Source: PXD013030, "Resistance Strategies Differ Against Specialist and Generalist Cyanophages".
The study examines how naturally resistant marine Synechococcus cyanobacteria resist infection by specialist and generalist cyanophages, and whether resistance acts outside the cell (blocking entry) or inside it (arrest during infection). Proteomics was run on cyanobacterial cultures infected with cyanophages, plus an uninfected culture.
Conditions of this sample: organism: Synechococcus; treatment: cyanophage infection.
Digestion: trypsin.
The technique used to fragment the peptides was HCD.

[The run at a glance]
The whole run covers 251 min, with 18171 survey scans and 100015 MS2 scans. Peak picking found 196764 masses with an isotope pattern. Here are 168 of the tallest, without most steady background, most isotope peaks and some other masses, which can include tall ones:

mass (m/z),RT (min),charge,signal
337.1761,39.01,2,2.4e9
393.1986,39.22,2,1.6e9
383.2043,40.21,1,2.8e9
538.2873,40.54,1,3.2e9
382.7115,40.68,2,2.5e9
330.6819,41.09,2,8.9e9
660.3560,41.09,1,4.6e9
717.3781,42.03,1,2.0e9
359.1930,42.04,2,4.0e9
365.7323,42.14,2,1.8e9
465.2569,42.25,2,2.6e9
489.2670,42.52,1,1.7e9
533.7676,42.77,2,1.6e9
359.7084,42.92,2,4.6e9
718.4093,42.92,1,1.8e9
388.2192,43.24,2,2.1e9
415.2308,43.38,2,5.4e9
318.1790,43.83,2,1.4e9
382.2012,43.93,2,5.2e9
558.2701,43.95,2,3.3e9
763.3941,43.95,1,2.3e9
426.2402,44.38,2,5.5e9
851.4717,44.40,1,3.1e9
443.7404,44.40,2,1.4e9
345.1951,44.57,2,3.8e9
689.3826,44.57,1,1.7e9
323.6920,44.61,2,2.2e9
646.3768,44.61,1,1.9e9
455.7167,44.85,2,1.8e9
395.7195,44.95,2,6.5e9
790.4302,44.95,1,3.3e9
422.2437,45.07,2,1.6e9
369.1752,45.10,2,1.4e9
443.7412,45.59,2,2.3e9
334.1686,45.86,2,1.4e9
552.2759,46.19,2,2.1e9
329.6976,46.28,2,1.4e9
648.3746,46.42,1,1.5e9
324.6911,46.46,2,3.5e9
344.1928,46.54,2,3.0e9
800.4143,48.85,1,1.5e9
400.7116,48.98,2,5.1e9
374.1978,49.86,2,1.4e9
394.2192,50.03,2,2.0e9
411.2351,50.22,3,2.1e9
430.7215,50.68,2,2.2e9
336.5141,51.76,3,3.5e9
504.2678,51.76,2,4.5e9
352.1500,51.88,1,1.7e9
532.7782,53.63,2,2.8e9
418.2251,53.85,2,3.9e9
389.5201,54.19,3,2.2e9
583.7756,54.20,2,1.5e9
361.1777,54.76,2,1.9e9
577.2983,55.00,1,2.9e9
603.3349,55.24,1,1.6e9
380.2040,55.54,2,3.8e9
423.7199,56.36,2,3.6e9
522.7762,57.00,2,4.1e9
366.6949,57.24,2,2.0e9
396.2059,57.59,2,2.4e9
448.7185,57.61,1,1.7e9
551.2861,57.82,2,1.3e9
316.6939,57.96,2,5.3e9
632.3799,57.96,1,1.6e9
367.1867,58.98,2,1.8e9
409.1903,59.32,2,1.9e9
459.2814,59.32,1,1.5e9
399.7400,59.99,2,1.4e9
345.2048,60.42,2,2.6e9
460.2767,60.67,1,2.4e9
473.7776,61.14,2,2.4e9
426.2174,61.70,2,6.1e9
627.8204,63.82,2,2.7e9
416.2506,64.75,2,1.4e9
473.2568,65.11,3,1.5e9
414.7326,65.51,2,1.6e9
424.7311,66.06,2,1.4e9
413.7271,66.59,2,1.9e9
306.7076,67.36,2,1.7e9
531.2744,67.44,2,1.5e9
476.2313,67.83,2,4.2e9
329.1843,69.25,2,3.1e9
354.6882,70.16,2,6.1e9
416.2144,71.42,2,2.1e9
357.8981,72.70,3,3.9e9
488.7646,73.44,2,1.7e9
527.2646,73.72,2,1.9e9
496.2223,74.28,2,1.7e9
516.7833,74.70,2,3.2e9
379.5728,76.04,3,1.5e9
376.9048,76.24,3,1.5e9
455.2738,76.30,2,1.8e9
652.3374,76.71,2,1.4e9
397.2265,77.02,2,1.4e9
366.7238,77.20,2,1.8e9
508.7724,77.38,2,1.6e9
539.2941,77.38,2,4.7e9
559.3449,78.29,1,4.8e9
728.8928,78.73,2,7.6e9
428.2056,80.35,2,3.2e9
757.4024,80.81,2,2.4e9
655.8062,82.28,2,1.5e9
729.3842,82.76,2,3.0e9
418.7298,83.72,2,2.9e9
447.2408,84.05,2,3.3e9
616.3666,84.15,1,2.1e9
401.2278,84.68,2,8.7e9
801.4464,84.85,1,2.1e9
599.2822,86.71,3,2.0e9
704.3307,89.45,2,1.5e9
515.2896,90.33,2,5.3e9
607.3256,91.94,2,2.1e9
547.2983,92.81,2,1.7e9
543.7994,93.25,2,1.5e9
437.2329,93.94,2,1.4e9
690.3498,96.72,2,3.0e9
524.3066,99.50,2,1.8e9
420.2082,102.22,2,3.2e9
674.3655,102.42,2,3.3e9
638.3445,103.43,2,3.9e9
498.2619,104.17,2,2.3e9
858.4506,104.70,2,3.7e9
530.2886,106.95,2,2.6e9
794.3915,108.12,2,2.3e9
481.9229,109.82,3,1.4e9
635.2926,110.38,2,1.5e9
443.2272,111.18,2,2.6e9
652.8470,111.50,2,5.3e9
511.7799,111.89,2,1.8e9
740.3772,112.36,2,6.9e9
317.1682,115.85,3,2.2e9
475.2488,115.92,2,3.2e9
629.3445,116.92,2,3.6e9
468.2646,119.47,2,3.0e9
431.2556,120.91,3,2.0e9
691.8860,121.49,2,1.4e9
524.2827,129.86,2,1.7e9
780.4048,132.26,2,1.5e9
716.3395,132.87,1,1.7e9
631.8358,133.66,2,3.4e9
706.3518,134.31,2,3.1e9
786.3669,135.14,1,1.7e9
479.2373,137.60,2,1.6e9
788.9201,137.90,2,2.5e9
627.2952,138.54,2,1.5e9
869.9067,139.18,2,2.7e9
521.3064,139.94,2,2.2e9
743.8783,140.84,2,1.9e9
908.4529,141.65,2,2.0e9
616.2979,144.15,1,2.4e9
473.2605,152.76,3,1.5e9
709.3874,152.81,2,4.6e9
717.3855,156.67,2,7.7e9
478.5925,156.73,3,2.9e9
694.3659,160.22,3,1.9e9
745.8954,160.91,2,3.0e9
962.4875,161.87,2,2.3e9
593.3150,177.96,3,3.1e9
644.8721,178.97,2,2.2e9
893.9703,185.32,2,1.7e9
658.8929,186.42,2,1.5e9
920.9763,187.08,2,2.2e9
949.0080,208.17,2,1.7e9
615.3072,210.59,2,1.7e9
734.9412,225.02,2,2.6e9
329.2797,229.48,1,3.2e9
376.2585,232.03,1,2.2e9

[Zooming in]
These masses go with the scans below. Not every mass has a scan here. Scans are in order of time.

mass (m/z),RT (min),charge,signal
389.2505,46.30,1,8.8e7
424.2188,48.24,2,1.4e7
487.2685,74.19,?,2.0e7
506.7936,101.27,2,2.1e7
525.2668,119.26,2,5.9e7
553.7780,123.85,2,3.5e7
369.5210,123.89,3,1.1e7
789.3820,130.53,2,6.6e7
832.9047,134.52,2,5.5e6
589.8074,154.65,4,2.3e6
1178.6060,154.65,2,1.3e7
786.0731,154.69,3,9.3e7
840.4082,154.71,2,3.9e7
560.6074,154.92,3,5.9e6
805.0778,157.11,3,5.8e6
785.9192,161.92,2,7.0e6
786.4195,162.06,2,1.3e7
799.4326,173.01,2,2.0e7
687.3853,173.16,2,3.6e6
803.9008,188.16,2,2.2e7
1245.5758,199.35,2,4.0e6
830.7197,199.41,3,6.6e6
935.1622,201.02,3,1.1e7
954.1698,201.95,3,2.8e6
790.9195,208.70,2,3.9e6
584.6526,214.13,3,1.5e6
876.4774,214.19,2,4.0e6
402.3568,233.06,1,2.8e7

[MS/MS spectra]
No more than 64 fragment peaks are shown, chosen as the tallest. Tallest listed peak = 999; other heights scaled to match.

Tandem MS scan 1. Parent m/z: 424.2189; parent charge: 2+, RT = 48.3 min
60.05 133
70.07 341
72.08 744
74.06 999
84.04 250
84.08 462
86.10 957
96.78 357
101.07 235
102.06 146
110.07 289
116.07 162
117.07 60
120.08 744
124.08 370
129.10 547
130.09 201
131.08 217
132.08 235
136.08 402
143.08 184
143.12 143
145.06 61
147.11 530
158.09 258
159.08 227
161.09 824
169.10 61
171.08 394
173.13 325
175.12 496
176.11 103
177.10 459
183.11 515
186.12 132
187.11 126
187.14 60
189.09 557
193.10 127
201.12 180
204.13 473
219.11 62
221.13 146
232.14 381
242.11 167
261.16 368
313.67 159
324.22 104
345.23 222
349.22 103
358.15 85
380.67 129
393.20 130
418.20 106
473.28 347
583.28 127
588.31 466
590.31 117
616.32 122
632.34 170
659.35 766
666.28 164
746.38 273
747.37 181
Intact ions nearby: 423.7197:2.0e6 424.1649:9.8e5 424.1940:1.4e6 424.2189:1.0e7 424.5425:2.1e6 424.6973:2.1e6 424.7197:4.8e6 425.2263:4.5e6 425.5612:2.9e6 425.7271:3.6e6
Putative peptide: TSADQLGR
Reliability: 99%
Next best: none close
What each peak is:
175.12 → y1
232.14 → y2
345.23 → y3
473.28 → y4
588.31 → y5
659.35 → y6
746.38 → y7
189.09 → b2
158.09 → y1-17
171.08 → b2-18
242.11 → b3-18
74.06 → a1
161.09 → a2
60.05 → immonium S
84.04 → immonium Q-17
86.10 → immonium L/I
101.07 → immonium Q

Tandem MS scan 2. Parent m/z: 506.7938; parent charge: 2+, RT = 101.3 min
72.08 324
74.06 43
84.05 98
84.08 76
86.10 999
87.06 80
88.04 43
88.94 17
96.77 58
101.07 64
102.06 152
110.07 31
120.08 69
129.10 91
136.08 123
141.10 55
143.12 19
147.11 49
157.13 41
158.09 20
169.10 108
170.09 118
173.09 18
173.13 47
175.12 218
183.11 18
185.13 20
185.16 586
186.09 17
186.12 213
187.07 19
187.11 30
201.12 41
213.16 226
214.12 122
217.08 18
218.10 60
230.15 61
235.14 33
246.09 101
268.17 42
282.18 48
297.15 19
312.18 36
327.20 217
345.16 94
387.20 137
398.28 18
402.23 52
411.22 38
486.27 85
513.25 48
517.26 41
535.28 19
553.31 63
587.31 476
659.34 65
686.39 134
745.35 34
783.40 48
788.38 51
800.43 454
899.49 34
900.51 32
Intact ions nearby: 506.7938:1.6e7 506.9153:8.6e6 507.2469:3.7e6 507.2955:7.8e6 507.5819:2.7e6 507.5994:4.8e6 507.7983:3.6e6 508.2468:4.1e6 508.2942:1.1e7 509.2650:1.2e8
Putative peptide: LVNVTVPDR
Reliability: 99%
Next best: none close
What each peak is:
175.12 → y1
387.20 → y3
486.27 → y4
587.31 → y5
686.39 → y6
800.43 → y7
899.49 → y8
213.16 → b2
327.20 → b3
158.09 → y1-17
783.40 → y7-17
185.16 → a2
173.13 → int. VT-28
183.11 → int. VT-18
186.12 → int. VN-28
201.12 → int. VT
214.12 → int. VN
72.08 → immonium V
74.06 → immonium T
86.10 → immonium L/I
87.06 → immonium N
88.04 → immonium D

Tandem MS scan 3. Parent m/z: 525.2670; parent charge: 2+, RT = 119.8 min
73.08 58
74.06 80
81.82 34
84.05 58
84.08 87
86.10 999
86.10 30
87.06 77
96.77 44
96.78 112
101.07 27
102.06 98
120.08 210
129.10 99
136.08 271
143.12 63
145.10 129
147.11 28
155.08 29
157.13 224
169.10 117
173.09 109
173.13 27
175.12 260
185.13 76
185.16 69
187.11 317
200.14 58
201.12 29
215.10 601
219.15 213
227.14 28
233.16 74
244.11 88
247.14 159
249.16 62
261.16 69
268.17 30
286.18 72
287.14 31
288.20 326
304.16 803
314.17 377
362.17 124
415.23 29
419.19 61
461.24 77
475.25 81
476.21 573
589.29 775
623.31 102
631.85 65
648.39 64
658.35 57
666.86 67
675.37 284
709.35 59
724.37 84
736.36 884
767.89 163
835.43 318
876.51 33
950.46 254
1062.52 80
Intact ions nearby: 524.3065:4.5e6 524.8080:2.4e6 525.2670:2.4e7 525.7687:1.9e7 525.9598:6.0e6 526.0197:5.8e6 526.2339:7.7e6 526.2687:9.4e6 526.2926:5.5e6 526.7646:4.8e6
Putative peptide: VDVFLGDER
Reliability: 99%
Next best: none close
What each peak is:
175.12 → y1
304.16 → y2
419.19 → y3
476.21 → y4
589.29 → y5
736.36 → y6
835.43 → y7
950.46 → y8
215.10 → b2
314.17 → b3
461.24 → b4
287.14 → y2-17
187.11 → a2
286.18 → a3
219.15 → int. VF-28
233.16 → int. FL-28
247.14 → int. VF
261.16 → int. FL
362.17 → int. DVF
475.25 → int. DVFL
84.05 → immonium E-18
86.10 → immonium L/I
102.06 → immonium E
120.08 → immonium F

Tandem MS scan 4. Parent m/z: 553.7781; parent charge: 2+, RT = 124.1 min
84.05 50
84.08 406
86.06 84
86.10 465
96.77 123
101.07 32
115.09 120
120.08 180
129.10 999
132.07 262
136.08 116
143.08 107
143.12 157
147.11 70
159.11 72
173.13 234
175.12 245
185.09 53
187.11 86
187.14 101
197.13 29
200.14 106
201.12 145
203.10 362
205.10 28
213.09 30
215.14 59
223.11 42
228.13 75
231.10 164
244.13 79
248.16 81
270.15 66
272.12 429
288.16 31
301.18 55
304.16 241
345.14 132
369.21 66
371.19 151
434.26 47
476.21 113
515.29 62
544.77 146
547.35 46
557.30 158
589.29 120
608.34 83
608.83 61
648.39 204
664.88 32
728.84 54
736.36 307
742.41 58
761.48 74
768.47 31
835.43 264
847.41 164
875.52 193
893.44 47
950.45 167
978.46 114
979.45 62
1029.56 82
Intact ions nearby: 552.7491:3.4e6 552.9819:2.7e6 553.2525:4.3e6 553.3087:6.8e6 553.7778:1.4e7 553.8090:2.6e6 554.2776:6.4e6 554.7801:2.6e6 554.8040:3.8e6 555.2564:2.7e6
Compared with scan 3, the neutral mass is about 57.02 Da heavier. Shared peaks include that scan's y1, y2, y4, y5, y6, y7 and y8. Moved by the same mass: scan 3's b2 to 272.12, b3 to 371.19.
Putative peptide: (+57.02)-VDVFLGDER
Reliability: 85%
Next best: none close
What each peak is:
175.12 → y1
304.16 → y2
476.21 → y4
589.29 → y5
736.36 → y6
835.43 → y7
950.45 → y8
272.12 → b2
371.19 → b3
129.10 → a1
244.13 → a2
544.77 → prec-18^2
84.05 → immonium E-18
86.10 → immonium L/I
120.08 → immonium F

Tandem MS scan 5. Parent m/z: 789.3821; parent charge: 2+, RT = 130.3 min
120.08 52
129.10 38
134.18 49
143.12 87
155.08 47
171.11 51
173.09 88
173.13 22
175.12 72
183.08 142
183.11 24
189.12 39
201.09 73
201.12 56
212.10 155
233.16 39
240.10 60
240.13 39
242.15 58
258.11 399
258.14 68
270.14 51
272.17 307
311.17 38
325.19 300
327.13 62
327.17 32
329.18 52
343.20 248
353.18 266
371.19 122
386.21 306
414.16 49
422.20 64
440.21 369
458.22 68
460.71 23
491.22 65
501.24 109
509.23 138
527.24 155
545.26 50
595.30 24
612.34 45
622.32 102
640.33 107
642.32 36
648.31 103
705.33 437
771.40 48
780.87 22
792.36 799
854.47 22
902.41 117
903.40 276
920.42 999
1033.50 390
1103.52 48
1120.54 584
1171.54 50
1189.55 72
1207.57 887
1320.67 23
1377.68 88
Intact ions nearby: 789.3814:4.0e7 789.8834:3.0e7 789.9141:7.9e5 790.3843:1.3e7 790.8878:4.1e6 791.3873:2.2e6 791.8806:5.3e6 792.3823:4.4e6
Putative peptide: EAGLSSIQSGFDNPR
Reliability: 99%
Next best: none close
What each peak is:
175.12 → y1
272.17 → y2
386.21 → y3
501.24 → y4
648.31 → y5
705.33 → y6
792.36 → y7
920.42 → y8
460.71 → y8^2
1033.50 → y9
1120.54 → y10
1207.57 → y11
1377.68 → y13
201.09 → b2
258.11 → b3
371.19 → b4
458.22 → b5
545.26 → b6
902.41 → y8-18
903.40 → y8-17
1103.52 → y10-17
1189.55 → y11-18
183.08 → b2-18
240.10 → b3-18
353.18 → b4-18
440.21 → b5-18
640.33 → b7-18
173.09 → a2
343.20 → a4
780.87 → prec-17^2
143.12 → int. GL-28
171.11 → int. GL
173.13 → int. LS-28
183.11 → int. LS-18
201.12 → int. LS
212.10 → int. NP
240.13 → int. GLS-18
242.15 → int. IQ
258.14 → int. GLS
311.17 → int. SIQ-18
327.13 → int. DNP
329.18 → int. SIQ
120.08 → immonium F

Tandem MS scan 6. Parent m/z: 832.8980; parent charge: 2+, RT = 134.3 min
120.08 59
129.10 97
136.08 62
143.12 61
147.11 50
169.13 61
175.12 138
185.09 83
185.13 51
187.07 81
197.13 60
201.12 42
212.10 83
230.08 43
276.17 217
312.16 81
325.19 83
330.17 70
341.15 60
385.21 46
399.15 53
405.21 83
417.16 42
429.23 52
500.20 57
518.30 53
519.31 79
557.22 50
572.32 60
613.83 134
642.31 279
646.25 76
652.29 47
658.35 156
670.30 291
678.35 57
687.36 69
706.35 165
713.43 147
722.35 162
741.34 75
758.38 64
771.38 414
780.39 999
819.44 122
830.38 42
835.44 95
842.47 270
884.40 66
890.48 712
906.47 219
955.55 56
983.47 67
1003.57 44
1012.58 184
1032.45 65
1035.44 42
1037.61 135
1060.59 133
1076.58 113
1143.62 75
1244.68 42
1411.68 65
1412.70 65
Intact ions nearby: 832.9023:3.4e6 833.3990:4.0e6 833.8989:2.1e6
Putative peptide: (+42.01)-ANETM(+15.99)GIALGMIETR
Reliability: 90%
Next best: none close
What each peak is:
175.12 → y1
276.17 → y2
405.21 → y3
706.35 → y6
819.44 → y7
890.48 → y8
1003.57 → y9
1060.59 → y10
1143.62 → y11-64

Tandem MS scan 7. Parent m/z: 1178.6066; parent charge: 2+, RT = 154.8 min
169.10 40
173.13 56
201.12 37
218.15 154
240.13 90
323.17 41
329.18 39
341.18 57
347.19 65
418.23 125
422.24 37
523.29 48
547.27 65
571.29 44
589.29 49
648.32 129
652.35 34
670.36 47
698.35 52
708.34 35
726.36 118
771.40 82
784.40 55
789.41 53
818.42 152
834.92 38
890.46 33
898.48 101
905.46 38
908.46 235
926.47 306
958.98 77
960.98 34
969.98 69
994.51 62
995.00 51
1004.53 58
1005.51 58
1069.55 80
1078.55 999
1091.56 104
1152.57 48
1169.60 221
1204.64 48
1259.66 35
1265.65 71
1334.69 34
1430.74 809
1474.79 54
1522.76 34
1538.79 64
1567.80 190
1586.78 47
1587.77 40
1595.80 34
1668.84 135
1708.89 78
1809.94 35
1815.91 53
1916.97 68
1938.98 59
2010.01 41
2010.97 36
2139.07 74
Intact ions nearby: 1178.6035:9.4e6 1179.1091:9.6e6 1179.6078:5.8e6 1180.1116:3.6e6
Putative peptide: SIPAATFTHPEISSVGLTEAEAK
Reliability: 99%
Next best: none close
What each peak is:
218.15 → y2
347.19 → y3
418.23 → y4
547.27 → y5
648.32 → y6
818.42 → y8
1004.53 → y10
1091.56 → y11
1204.64 → y12
1430.74 → y14
1567.80 → y15
784.40 → y15^2
1668.84 → y16
834.92 → y16^2
1815.91 → y17
908.46 → y17^2
1916.97 → y18
958.98 → y18^2
994.51 → y19^2
1078.55 → y21^2
201.12 → b2
789.41 → b8
926.47 → b9
1152.57 → b11
1265.65 → b12
1538.79 → b15
1595.80 → b16
1708.89 → b17
1809.94 → b18
1938.98 → b19
2010.01 → b20
1005.51 → b20^2
2139.07 → b21
329.18 → y3-18
1069.55 → y21-18^2
422.24 → b5-18
523.29 → b6-18
670.36 → b7-18
771.40 → b8-18
1334.69 → b13-18
960.98 → b19-18^2
173.13 → a2
898.48 → a9
1169.60 → prec-18^2
169.10 → int. PA
240.13 → int. PAA
341.18 → int. PAAT
589.29 → int. PAATFT

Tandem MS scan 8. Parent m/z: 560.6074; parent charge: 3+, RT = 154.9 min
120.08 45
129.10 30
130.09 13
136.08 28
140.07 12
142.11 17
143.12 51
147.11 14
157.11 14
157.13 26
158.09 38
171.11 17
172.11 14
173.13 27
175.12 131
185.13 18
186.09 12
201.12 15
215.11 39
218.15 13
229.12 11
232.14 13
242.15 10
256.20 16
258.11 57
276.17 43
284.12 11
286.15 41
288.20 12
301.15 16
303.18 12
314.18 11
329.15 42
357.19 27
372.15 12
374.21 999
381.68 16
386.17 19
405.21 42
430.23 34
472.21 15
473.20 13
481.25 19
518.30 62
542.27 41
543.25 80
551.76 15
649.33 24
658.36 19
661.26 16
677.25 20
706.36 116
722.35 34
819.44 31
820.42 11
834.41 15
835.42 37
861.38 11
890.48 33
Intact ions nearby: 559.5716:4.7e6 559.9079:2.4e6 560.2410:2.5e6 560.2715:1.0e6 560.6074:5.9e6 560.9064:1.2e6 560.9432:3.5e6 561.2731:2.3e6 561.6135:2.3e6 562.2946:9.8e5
Relative to scan 6, this peptide measures about 15.02 Da heavier. Shared peaks include scan 6's y1, y2, y3, y6, y7 and y8.
Putative peptide: (+57.02)-ANETM(+15.99)GIALGMIETR
Reliability: 55%
Next best: ANE(+57.02)TM(+15.99)GIALGMIETR - 20%
The fragments leave the site open.
What each peak is (best match):
175.12 → y1
276.17 → y2
405.21 → y3
518.30 → y4
649.33 → y5
706.36 → y6
819.44 → y7
890.48 → y8
372.15 → b3
473.20 → b4
677.25 → b6
861.38 → b8
157.11 → y1-18
158.09 → y1-17
215.11 → a2
242.15 → int. GIA

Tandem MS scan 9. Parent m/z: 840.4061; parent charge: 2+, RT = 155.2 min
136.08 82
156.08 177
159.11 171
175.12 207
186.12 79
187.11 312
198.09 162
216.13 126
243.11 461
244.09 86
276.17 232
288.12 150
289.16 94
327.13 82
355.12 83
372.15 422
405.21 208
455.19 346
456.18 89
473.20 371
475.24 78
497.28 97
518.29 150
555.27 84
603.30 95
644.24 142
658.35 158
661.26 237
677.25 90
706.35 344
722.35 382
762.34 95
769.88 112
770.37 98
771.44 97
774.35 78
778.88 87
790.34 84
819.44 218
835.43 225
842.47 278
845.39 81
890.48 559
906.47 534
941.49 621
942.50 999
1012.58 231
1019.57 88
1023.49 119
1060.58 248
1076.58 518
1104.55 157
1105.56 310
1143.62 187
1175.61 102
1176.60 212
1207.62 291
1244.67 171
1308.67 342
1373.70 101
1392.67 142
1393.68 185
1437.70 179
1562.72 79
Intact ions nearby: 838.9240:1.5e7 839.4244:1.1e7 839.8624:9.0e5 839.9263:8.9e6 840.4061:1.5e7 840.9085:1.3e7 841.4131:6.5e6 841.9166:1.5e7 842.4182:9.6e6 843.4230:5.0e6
Relative to scan 6, this peptide measures about 15.02 Da heavier. The peaks in common include that scan's y1, y2 and y3.
Putative peptide: (+57.02)-ANETMGIALGM(+15.99)IETR
Reliability: 70%
Next best: none close
What each peak is:
175.12 → y1
276.17 → y2
405.21 → y3
518.29 → y4
722.35 → y6
835.43 → y7
906.47 → y8
1076.58 → y10
1207.62 → y11
1308.67 → y12
1437.70 → y13
243.11 → b2
372.15 → b3
473.20 → b4
661.26 → b6
774.35 → b7
845.39 → b8
658.35 → y6-64
771.44 → y7-64
842.47 → y8-64
1012.58 → y10-64
1143.62 → y11-64
1244.67 → y12-64
355.12 → b3-17
455.19 → b4-18
644.24 → b6-17
244.09 → int. NE

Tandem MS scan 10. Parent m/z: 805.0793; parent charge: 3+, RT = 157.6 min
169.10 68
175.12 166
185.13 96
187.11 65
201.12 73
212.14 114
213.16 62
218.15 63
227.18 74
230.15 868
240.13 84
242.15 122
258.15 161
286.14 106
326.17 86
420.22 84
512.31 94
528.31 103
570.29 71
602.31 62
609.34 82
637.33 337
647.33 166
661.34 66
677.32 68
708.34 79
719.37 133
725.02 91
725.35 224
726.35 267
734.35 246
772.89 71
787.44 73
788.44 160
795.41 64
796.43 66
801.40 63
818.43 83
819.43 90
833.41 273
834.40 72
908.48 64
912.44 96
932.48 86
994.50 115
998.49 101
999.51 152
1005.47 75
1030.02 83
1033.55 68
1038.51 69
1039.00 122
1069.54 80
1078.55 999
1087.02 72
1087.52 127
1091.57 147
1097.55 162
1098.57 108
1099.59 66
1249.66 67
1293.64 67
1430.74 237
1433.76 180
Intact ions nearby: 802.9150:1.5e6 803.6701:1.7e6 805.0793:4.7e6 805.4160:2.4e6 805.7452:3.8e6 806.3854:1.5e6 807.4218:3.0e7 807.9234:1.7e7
Putative peptide: (+57.02)-SIPAATFTHPEISSVGLTEAEAK
Reliability: 35%
Next best: none close
What each peak is:
218.15 → y2
818.43 → y8
1091.57 → y11
1430.74 → y14
908.48 → y17^2
994.50 → y19^2
1030.02 → y20^2
1078.55 → y21^2
719.37 → y21^3
258.15 → b2
998.49 → b19^2
201.12 → y2-17
801.40 → y8-17
1069.54 → y21-18^2
240.13 → b2-18
230.15 → a2

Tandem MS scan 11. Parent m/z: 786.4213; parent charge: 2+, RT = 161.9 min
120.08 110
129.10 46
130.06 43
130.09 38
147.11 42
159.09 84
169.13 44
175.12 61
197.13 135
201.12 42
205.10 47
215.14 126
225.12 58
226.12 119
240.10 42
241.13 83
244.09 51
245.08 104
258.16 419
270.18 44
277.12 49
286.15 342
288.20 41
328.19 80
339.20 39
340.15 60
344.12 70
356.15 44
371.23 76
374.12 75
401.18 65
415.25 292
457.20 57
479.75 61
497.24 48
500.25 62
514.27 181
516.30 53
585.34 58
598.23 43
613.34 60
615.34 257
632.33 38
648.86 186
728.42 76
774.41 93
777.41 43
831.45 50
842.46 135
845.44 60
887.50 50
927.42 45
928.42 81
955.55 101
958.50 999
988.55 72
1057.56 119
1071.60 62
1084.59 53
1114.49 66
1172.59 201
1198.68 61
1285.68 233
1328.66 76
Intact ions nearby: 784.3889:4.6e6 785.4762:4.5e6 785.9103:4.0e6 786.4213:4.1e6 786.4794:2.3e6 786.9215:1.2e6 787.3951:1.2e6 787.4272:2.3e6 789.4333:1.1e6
Putative peptide: WVIDVPTQAEGVTR selected as M+1
Reliability: 85%
Next best: none close
What each peak is:
175.12 → y1
632.33 → y6
958.50 → y9
479.75 → y9^2
1057.56 → y10
1172.59 → y11
1285.68 → y12
286.15 → b2
514.27 → b4
613.34 → b5
258.16 → a2
585.34 → a5
169.13 → int. VP-28
197.13 → int. VP
201.12 → int. VT
328.19 → int. VID
159.09 → immonium W

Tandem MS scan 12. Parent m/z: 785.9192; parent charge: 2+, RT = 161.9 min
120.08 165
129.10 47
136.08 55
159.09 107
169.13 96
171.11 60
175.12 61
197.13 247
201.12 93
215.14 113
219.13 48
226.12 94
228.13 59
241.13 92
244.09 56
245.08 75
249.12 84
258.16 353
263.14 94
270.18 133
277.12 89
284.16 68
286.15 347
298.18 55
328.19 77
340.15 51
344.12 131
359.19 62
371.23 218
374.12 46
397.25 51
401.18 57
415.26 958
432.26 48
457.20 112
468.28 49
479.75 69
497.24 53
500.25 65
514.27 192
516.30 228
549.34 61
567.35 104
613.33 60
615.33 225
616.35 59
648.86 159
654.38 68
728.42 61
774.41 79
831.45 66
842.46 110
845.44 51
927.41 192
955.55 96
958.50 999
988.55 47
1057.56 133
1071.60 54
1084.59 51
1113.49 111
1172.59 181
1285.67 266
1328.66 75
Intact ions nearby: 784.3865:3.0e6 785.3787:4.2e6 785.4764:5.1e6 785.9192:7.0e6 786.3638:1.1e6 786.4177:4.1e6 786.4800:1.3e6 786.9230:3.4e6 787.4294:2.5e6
Putative peptide: WVIDVPTQAEGVTR
Reliability: 90%
Next best: none close
What each peak is:
175.12 → y1
432.26 → y4
958.50 → y9
479.75 → y9^2
1057.56 → y10
1172.59 → y11
1285.67 → y12
286.15 → b2
514.27 → b4
613.33 → b5
258.16 → a2
298.18 → int. VPT
328.19 → int. VID
159.09 → immonium W
Another precursor seems to contribute: ELDEELNLPEEIK (2+), giving y5 615.33, y6 728.42, y7 842.46, y8 955.55, y9 1084.59, y11 1328.66

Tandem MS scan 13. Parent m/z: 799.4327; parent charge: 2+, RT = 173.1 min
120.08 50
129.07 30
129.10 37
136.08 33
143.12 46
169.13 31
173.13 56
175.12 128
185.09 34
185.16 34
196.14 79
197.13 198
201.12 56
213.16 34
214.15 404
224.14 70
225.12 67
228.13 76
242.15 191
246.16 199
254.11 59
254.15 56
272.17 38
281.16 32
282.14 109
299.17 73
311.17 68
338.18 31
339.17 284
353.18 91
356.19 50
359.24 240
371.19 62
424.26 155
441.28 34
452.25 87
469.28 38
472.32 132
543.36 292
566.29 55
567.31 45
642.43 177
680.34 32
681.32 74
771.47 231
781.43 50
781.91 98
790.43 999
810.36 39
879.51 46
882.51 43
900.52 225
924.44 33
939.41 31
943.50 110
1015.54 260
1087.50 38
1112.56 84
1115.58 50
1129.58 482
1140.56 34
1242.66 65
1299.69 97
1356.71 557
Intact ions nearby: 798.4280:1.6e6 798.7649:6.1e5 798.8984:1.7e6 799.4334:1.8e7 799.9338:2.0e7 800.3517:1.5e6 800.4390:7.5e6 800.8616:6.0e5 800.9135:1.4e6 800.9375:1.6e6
Putative peptide: QLGGLNDEEVALLAR
Reliability: 99%
Next best: none close
What each peak is:
175.12 → y1
246.16 → y2
359.24 → y3
472.32 → y4
543.36 → y5
642.43 → y6
771.47 → y7
900.52 → y8
1015.54 → y9
1129.58 → y10
1242.66 → y11
1299.69 → y12
1356.71 → y13
242.15 → b2
299.17 → b3
356.19 → b4
469.28 → b5
882.51 → y8-18
1112.56 → y10-17
224.14 → b2-18
225.12 → b2-17
281.16 → b3-18
282.14 → b3-17
338.18 → b4-18
339.17 → b4-17
452.25 → b5-17
566.29 → b6-17
680.34 → b7-18
681.32 → b7-17
810.36 → b8-17
939.41 → b9-17
214.15 → a2
441.28 → a5
790.43 → prec-18^2
228.13 → int. LN

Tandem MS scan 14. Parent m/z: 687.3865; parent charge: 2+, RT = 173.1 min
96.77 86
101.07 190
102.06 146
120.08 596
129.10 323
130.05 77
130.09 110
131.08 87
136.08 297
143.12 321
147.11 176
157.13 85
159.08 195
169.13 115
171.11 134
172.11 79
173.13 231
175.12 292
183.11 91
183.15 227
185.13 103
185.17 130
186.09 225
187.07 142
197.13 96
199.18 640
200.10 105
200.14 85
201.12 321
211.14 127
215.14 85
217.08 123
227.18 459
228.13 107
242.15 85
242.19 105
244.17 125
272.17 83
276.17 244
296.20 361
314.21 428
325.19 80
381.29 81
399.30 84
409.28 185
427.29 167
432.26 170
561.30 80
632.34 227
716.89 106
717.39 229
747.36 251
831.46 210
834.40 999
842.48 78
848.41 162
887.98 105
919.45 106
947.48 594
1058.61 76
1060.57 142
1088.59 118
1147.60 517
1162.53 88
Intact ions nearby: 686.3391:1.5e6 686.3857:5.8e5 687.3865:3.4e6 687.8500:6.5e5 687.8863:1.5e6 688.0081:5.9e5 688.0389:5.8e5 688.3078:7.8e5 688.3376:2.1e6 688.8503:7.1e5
Putative peptide: LLSLLSDAEGVTR
Reliability: 99%
Next best: none close
What each peak is:
175.12 → y1
276.17 → y2
432.26 → y4
561.30 → y5
632.34 → y6
747.36 → y7
834.40 → y8
947.48 → y9
1060.57 → y10
1147.60 → y11
227.18 → b2
314.21 → b3
427.29 → b4
296.20 → b3-18
409.28 → b4-18
199.18 → a2
399.30 → a4
159.08 → int. DA-28
173.13 → int. LS-28
183.11 → int. LS-18
187.07 → int. DA
201.12 → int. LS
102.06 → immonium E

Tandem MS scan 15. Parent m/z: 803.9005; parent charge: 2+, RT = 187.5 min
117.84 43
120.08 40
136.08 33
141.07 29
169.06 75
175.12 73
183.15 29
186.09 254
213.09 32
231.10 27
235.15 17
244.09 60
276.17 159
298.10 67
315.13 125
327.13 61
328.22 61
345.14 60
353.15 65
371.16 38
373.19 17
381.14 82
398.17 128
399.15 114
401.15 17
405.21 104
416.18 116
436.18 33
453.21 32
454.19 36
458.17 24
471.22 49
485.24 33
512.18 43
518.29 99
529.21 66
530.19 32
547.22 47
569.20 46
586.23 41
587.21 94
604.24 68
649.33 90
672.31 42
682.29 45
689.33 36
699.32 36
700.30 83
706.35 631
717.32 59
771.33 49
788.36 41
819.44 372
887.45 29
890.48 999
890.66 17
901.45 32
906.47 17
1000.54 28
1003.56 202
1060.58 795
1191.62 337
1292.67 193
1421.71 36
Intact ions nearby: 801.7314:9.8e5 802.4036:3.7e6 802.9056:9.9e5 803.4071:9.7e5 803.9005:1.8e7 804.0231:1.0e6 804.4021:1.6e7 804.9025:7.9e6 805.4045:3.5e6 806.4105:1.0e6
Compared with scan 6, the neutral mass is about 58.00 Da lighter. The peaks in common include scan 6's y1, y2, y3, y6, y7, y8, y9 and y10.
Putative peptide: ANETMGIALGMIETR
Reliability: 99%
Next best: none close
What each peak is:
175.12 → y1
276.17 → y2
405.21 → y3
518.29 → y4
649.33 → y5
706.35 → y6
819.44 → y7
890.48 → y8
1003.56 → y9
1060.58 → y10
1191.62 → y11
1292.67 → y12
1421.71 → y13
186.09 → b2
315.13 → b3
416.18 → b4
547.22 → b5
604.24 → b6
717.32 → b7
788.36 → b8
901.45 → b9
689.33 → y6-17
169.06 → b2-17
298.10 → b3-17
398.17 → b4-18
399.15 → b4-17
529.21 → b5-18
530.19 → b5-17
586.23 → b6-18
587.21 → b6-17
699.32 → b7-18
700.30 → b7-17
771.33 → b8-17
213.09 → int. ET-18
231.10 → int. ET
244.09 → int. NE
327.13 → int. NET-18
345.14 → int. NET
373.19 → int. MGIA

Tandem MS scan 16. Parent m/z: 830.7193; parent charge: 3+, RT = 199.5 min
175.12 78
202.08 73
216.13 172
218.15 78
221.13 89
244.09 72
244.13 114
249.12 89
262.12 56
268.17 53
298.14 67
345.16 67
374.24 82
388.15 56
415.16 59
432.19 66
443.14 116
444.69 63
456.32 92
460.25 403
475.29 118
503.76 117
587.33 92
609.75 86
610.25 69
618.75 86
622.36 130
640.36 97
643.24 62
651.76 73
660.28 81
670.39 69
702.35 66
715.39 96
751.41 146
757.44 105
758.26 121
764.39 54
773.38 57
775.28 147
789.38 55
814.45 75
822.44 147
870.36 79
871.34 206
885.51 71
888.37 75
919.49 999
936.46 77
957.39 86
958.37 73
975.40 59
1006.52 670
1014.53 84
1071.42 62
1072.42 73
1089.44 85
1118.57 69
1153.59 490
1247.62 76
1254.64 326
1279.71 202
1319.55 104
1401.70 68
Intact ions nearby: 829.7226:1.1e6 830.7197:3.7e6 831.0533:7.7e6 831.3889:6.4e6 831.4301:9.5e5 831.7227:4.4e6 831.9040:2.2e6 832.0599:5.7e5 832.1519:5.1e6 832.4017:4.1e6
Putative peptide: QDDTSNNLSNFTFSPAEFTGVAK
Reliability: 99%
Next best: none close
What each peak is:
218.15 → y2
374.24 → y4
475.29 → y5
622.36 → y6
751.41 → y7
822.44 → y8
919.49 → y9
460.25 → y9^2
1006.52 → y10
503.76 → y10^2
1153.59 → y11
1254.64 → y12
1401.70 → y13
244.09 → b2
775.28 → b7
888.37 → b8
975.40 → b9
1089.44 → b10
443.14 → b4-17
643.24 → b6-18
758.26 → b7-17
870.36 → b8-18
871.34 → b8-17
957.39 → b9-18
958.37 → b9-17
1071.42 → b10-18
1072.42 → b10-17
1319.55 → b12-18
202.08 → int. SN
221.13 → int. FT-28
249.12 → int. FT
262.12 → int. NF
298.14 → int. PAE

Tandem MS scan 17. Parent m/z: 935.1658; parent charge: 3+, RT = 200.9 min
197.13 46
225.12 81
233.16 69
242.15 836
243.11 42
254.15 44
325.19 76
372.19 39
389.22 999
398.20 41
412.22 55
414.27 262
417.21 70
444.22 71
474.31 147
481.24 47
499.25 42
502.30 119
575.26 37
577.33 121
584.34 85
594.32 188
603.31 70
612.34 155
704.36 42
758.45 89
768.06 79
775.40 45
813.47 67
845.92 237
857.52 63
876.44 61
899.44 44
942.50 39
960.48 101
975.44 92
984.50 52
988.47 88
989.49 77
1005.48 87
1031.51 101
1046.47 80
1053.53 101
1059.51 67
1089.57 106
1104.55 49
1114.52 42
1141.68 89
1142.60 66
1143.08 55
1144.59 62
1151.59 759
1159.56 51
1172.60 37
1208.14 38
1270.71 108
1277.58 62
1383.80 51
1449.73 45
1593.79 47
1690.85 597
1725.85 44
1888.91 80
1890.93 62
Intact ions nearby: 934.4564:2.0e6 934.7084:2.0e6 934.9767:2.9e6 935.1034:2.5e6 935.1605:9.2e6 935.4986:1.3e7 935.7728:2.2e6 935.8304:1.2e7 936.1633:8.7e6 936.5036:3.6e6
Putative peptide: LQFIPVGASSLPGSSGSYLEHVYPGIK
Reliability: 90%
Next best: none close
What each peak is:
414.27 → y4
577.33 → y5
813.47 → y7
942.50 → y8
1449.73 → y13
1593.79 → y15
1690.85 → y16
845.92 → y16^2
989.49 → y19^2
1053.53 → y21^2
1151.59 → y23^2
1208.14 → y24^2
242.15 → b2
389.22 → b3
502.30 → b4
1143.08 → y23-17^2
225.12 → b2-17
372.19 → b3-17
474.31 → a4
197.13 → int. PV
254.15 → int. PVG
325.19 → int. PVGA
412.22 → int. PVGAS
417.21 → int. VYPG
499.25 → int. PVGASS

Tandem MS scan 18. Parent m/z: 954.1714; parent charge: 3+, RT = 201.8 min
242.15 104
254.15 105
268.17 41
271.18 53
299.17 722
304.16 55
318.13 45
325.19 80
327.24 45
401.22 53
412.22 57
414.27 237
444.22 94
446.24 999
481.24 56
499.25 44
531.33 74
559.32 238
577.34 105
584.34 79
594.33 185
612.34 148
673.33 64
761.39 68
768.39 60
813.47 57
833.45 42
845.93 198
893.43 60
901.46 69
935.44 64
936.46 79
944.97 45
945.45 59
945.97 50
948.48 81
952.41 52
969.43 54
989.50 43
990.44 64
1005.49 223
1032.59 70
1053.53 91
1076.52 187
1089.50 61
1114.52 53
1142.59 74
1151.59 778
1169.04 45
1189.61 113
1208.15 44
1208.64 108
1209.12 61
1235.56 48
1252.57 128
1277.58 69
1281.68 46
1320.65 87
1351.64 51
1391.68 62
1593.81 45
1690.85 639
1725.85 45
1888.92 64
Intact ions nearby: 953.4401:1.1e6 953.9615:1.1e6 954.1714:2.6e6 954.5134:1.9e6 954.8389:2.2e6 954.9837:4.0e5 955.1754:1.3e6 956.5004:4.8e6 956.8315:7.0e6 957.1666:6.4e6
Putative peptide: (+57.02)-LQFIPVGASSLPGSSGSYLEHVYPGIK
Reliability: 35%
Next best: none close
What each peak is:
414.27 → y4
577.34 → y5
813.47 → y7
1593.81 → y15
1690.85 → y16
845.93 → y16^2
945.97 → y18^2
989.50 → y19^2
1053.53 → y21^2
1151.59 → y23^2
1208.15 → y24^2
1281.68 → y25^2
299.17 → b2
446.24 → b3
559.32 → b4
1142.59 → b22^2
271.18 → a2
531.33 → a4
254.15 → int. PVG
268.17 → int. LPG
325.19 → int. PVGA
412.22 → int. PVGAS
499.25 → int. PVGASS

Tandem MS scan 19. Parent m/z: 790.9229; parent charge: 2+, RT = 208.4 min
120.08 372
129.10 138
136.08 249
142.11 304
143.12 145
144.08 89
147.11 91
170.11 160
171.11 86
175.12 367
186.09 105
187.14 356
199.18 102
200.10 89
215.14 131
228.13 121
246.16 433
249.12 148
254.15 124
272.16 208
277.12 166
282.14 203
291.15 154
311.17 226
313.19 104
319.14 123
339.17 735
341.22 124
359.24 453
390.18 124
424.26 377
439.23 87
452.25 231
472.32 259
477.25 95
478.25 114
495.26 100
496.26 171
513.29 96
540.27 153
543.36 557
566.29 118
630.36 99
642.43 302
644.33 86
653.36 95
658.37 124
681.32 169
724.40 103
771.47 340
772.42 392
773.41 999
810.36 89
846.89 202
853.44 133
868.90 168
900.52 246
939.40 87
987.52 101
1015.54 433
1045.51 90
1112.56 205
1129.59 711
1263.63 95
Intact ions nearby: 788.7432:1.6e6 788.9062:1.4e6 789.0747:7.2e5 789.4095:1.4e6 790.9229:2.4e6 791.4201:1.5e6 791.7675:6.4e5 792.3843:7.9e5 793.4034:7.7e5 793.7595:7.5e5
Against scan 13, the neutral mass is about 17.02 Da lighter. Shared peaks include that scan's y3, y4, y5, y6, y7, y8, y9 and y10. Moved by the same mass: that scan's b3 to 282.14, b4 to 339.17, b5 to 452.25.
Putative peptide: (-17.03)-QLGGLNDEEVALLAR
Reliability: 90%
Next best: none close
What each peak is:
175.12 → y1
246.16 → y2
359.24 → y3
472.32 → y4
543.36 → y5
642.43 → y6
771.47 → y7
900.52 → y8
1015.54 → y9
1129.59 → y10
282.14 → b3
339.17 → b4
452.25 → b5
566.29 → b6
681.32 → b7
810.36 → b8
939.40 → b9
1112.56 → y10-17
254.15 → a3
311.17 → a4
424.26 → a5
143.12 → int. LG-28
171.11 → int. LG
228.13 → int. LN
341.22 → int. LGGL

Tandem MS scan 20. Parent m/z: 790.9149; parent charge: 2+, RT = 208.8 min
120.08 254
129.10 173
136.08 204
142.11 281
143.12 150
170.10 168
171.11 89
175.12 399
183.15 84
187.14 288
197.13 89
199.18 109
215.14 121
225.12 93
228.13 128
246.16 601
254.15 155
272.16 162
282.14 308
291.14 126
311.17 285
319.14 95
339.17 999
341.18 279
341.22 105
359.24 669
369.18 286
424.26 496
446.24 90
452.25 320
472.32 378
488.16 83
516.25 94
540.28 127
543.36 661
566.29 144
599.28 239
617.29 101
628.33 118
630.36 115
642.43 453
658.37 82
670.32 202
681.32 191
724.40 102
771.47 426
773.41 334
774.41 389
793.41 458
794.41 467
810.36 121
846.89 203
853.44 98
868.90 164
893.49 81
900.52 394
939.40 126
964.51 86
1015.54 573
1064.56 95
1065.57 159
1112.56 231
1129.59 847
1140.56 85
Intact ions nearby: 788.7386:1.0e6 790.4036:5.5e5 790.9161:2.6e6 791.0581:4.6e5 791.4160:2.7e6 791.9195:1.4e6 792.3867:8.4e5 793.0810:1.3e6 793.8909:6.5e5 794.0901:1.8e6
Same precursor as scan 19 and at about the same time. Shared peaks include that scan's y3, y4, y5, y6, y7, y8, y9 and y10.
Putative peptide: (-17.03)-QLGGLNDEEVALLAR
Reliability: 99%
Next best: none close
What each peak is:
175.12 → y1
246.16 → y2
359.24 → y3
472.32 → y4
543.36 → y5
642.43 → y6
771.47 → y7
900.52 → y8
1015.54 → y9
1129.59 → y10
225.12 → b2
282.14 → b3
339.17 → b4
452.25 → b5
566.29 → b6
681.32 → b7
810.36 → b8
939.40 → b9
1112.56 → y10-17
197.13 → a2
254.15 → a3
311.17 → a4
424.26 → a5
143.12 → int. LG-28
171.11 → int. LG
228.13 → int. LN
341.22 → int. LGGL
488.16 → int. NDEE

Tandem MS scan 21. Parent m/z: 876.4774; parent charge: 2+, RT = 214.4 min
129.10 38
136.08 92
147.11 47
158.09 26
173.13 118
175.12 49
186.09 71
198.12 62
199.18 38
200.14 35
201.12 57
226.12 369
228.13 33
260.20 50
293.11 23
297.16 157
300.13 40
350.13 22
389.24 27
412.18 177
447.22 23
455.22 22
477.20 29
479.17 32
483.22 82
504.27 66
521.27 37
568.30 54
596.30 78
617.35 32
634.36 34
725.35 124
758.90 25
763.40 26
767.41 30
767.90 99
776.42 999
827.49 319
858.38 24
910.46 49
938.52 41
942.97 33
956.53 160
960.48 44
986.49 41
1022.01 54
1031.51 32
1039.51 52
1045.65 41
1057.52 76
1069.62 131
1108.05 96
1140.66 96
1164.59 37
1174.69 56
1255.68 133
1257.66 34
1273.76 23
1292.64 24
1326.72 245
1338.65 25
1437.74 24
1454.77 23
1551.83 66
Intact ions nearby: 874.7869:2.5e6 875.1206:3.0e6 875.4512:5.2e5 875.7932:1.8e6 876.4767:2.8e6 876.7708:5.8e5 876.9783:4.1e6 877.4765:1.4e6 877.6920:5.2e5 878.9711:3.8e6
Putative peptide: TVPQADALEPLLDELK
Reliability: 99%
Next best: none close
What each peak is:
147.11 → y1
260.20 → y2
389.24 → y3
504.27 → y4
617.35 → y5
827.49 → y7
956.53 → y8
1069.62 → y9
1140.66 → y10
1255.68 → y11
1326.72 → y12
1454.77 → y13
1551.83 → y14
776.42 → y14^2
201.12 → b2
129.10 → y1-18
938.52 → y8-18
1437.74 → y13-17
767.41 → y14-18^2
767.90 → y14-17^2
173.13 → a2
198.12 → int. PQ-28
226.12 → int. PQ
297.16 → int. PQA
412.18 → int. PQAD
483.22 → int. PQADA
596.30 → int. PQADAL

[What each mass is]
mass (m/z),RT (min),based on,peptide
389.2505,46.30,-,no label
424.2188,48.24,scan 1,TSADQLGR
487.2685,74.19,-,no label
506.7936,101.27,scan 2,LVNVTVPDR
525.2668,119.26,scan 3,VDVFLGDER
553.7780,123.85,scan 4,(+57.02)-VDVFLGDER
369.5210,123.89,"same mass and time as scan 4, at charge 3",(+57.02)-VDVFLGDER
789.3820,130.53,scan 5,EAGLSSIQSGFDNPR
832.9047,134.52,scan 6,(+42.01)-ANETM(+15.99)GIALGMIETR
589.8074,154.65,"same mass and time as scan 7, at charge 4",SIPAATFTHPEISSVGLTEAEAK
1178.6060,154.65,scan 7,SIPAATFTHPEISSVGLTEAEAK
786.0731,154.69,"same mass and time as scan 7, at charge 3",SIPAATFTHPEISSVGLTEAEAK
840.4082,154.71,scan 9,(+57.02)-ANETMGIALGM(+15.99)IETR (uncertain)
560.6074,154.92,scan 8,(+57.02)-ANETM(+15.99)GIALGMIETR (uncertain)
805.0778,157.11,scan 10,(+57.02)-SIPAATFTHPEISSVGLTEAEAK (only a guess)
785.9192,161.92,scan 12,WVIDVPTQAEGVTR
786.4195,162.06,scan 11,WVIDVPTQAEGVTR selected as M+1
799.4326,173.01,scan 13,QLGGLNDEEVALLAR
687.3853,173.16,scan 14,LLSLLSDAEGVTR
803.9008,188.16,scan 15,ANETMGIALGMIETR
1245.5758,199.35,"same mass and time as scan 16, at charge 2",QDDTSNNLSNFTFSPAEFTGVAK
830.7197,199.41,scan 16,QDDTSNNLSNFTFSPAEFTGVAK
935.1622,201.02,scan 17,LQFIPVGASSLPGSSGSYLEHVYPGIK
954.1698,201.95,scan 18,(+57.02)-LQFIPVGASSLPGSSGSYLEHVYPGIK (only a guess)
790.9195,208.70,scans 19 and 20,(-17.03)-QLGGLNDEEVALLAR
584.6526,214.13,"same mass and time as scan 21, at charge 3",TVPQADALEPLLDELK
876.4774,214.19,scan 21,TVPQADALEPLLDELK
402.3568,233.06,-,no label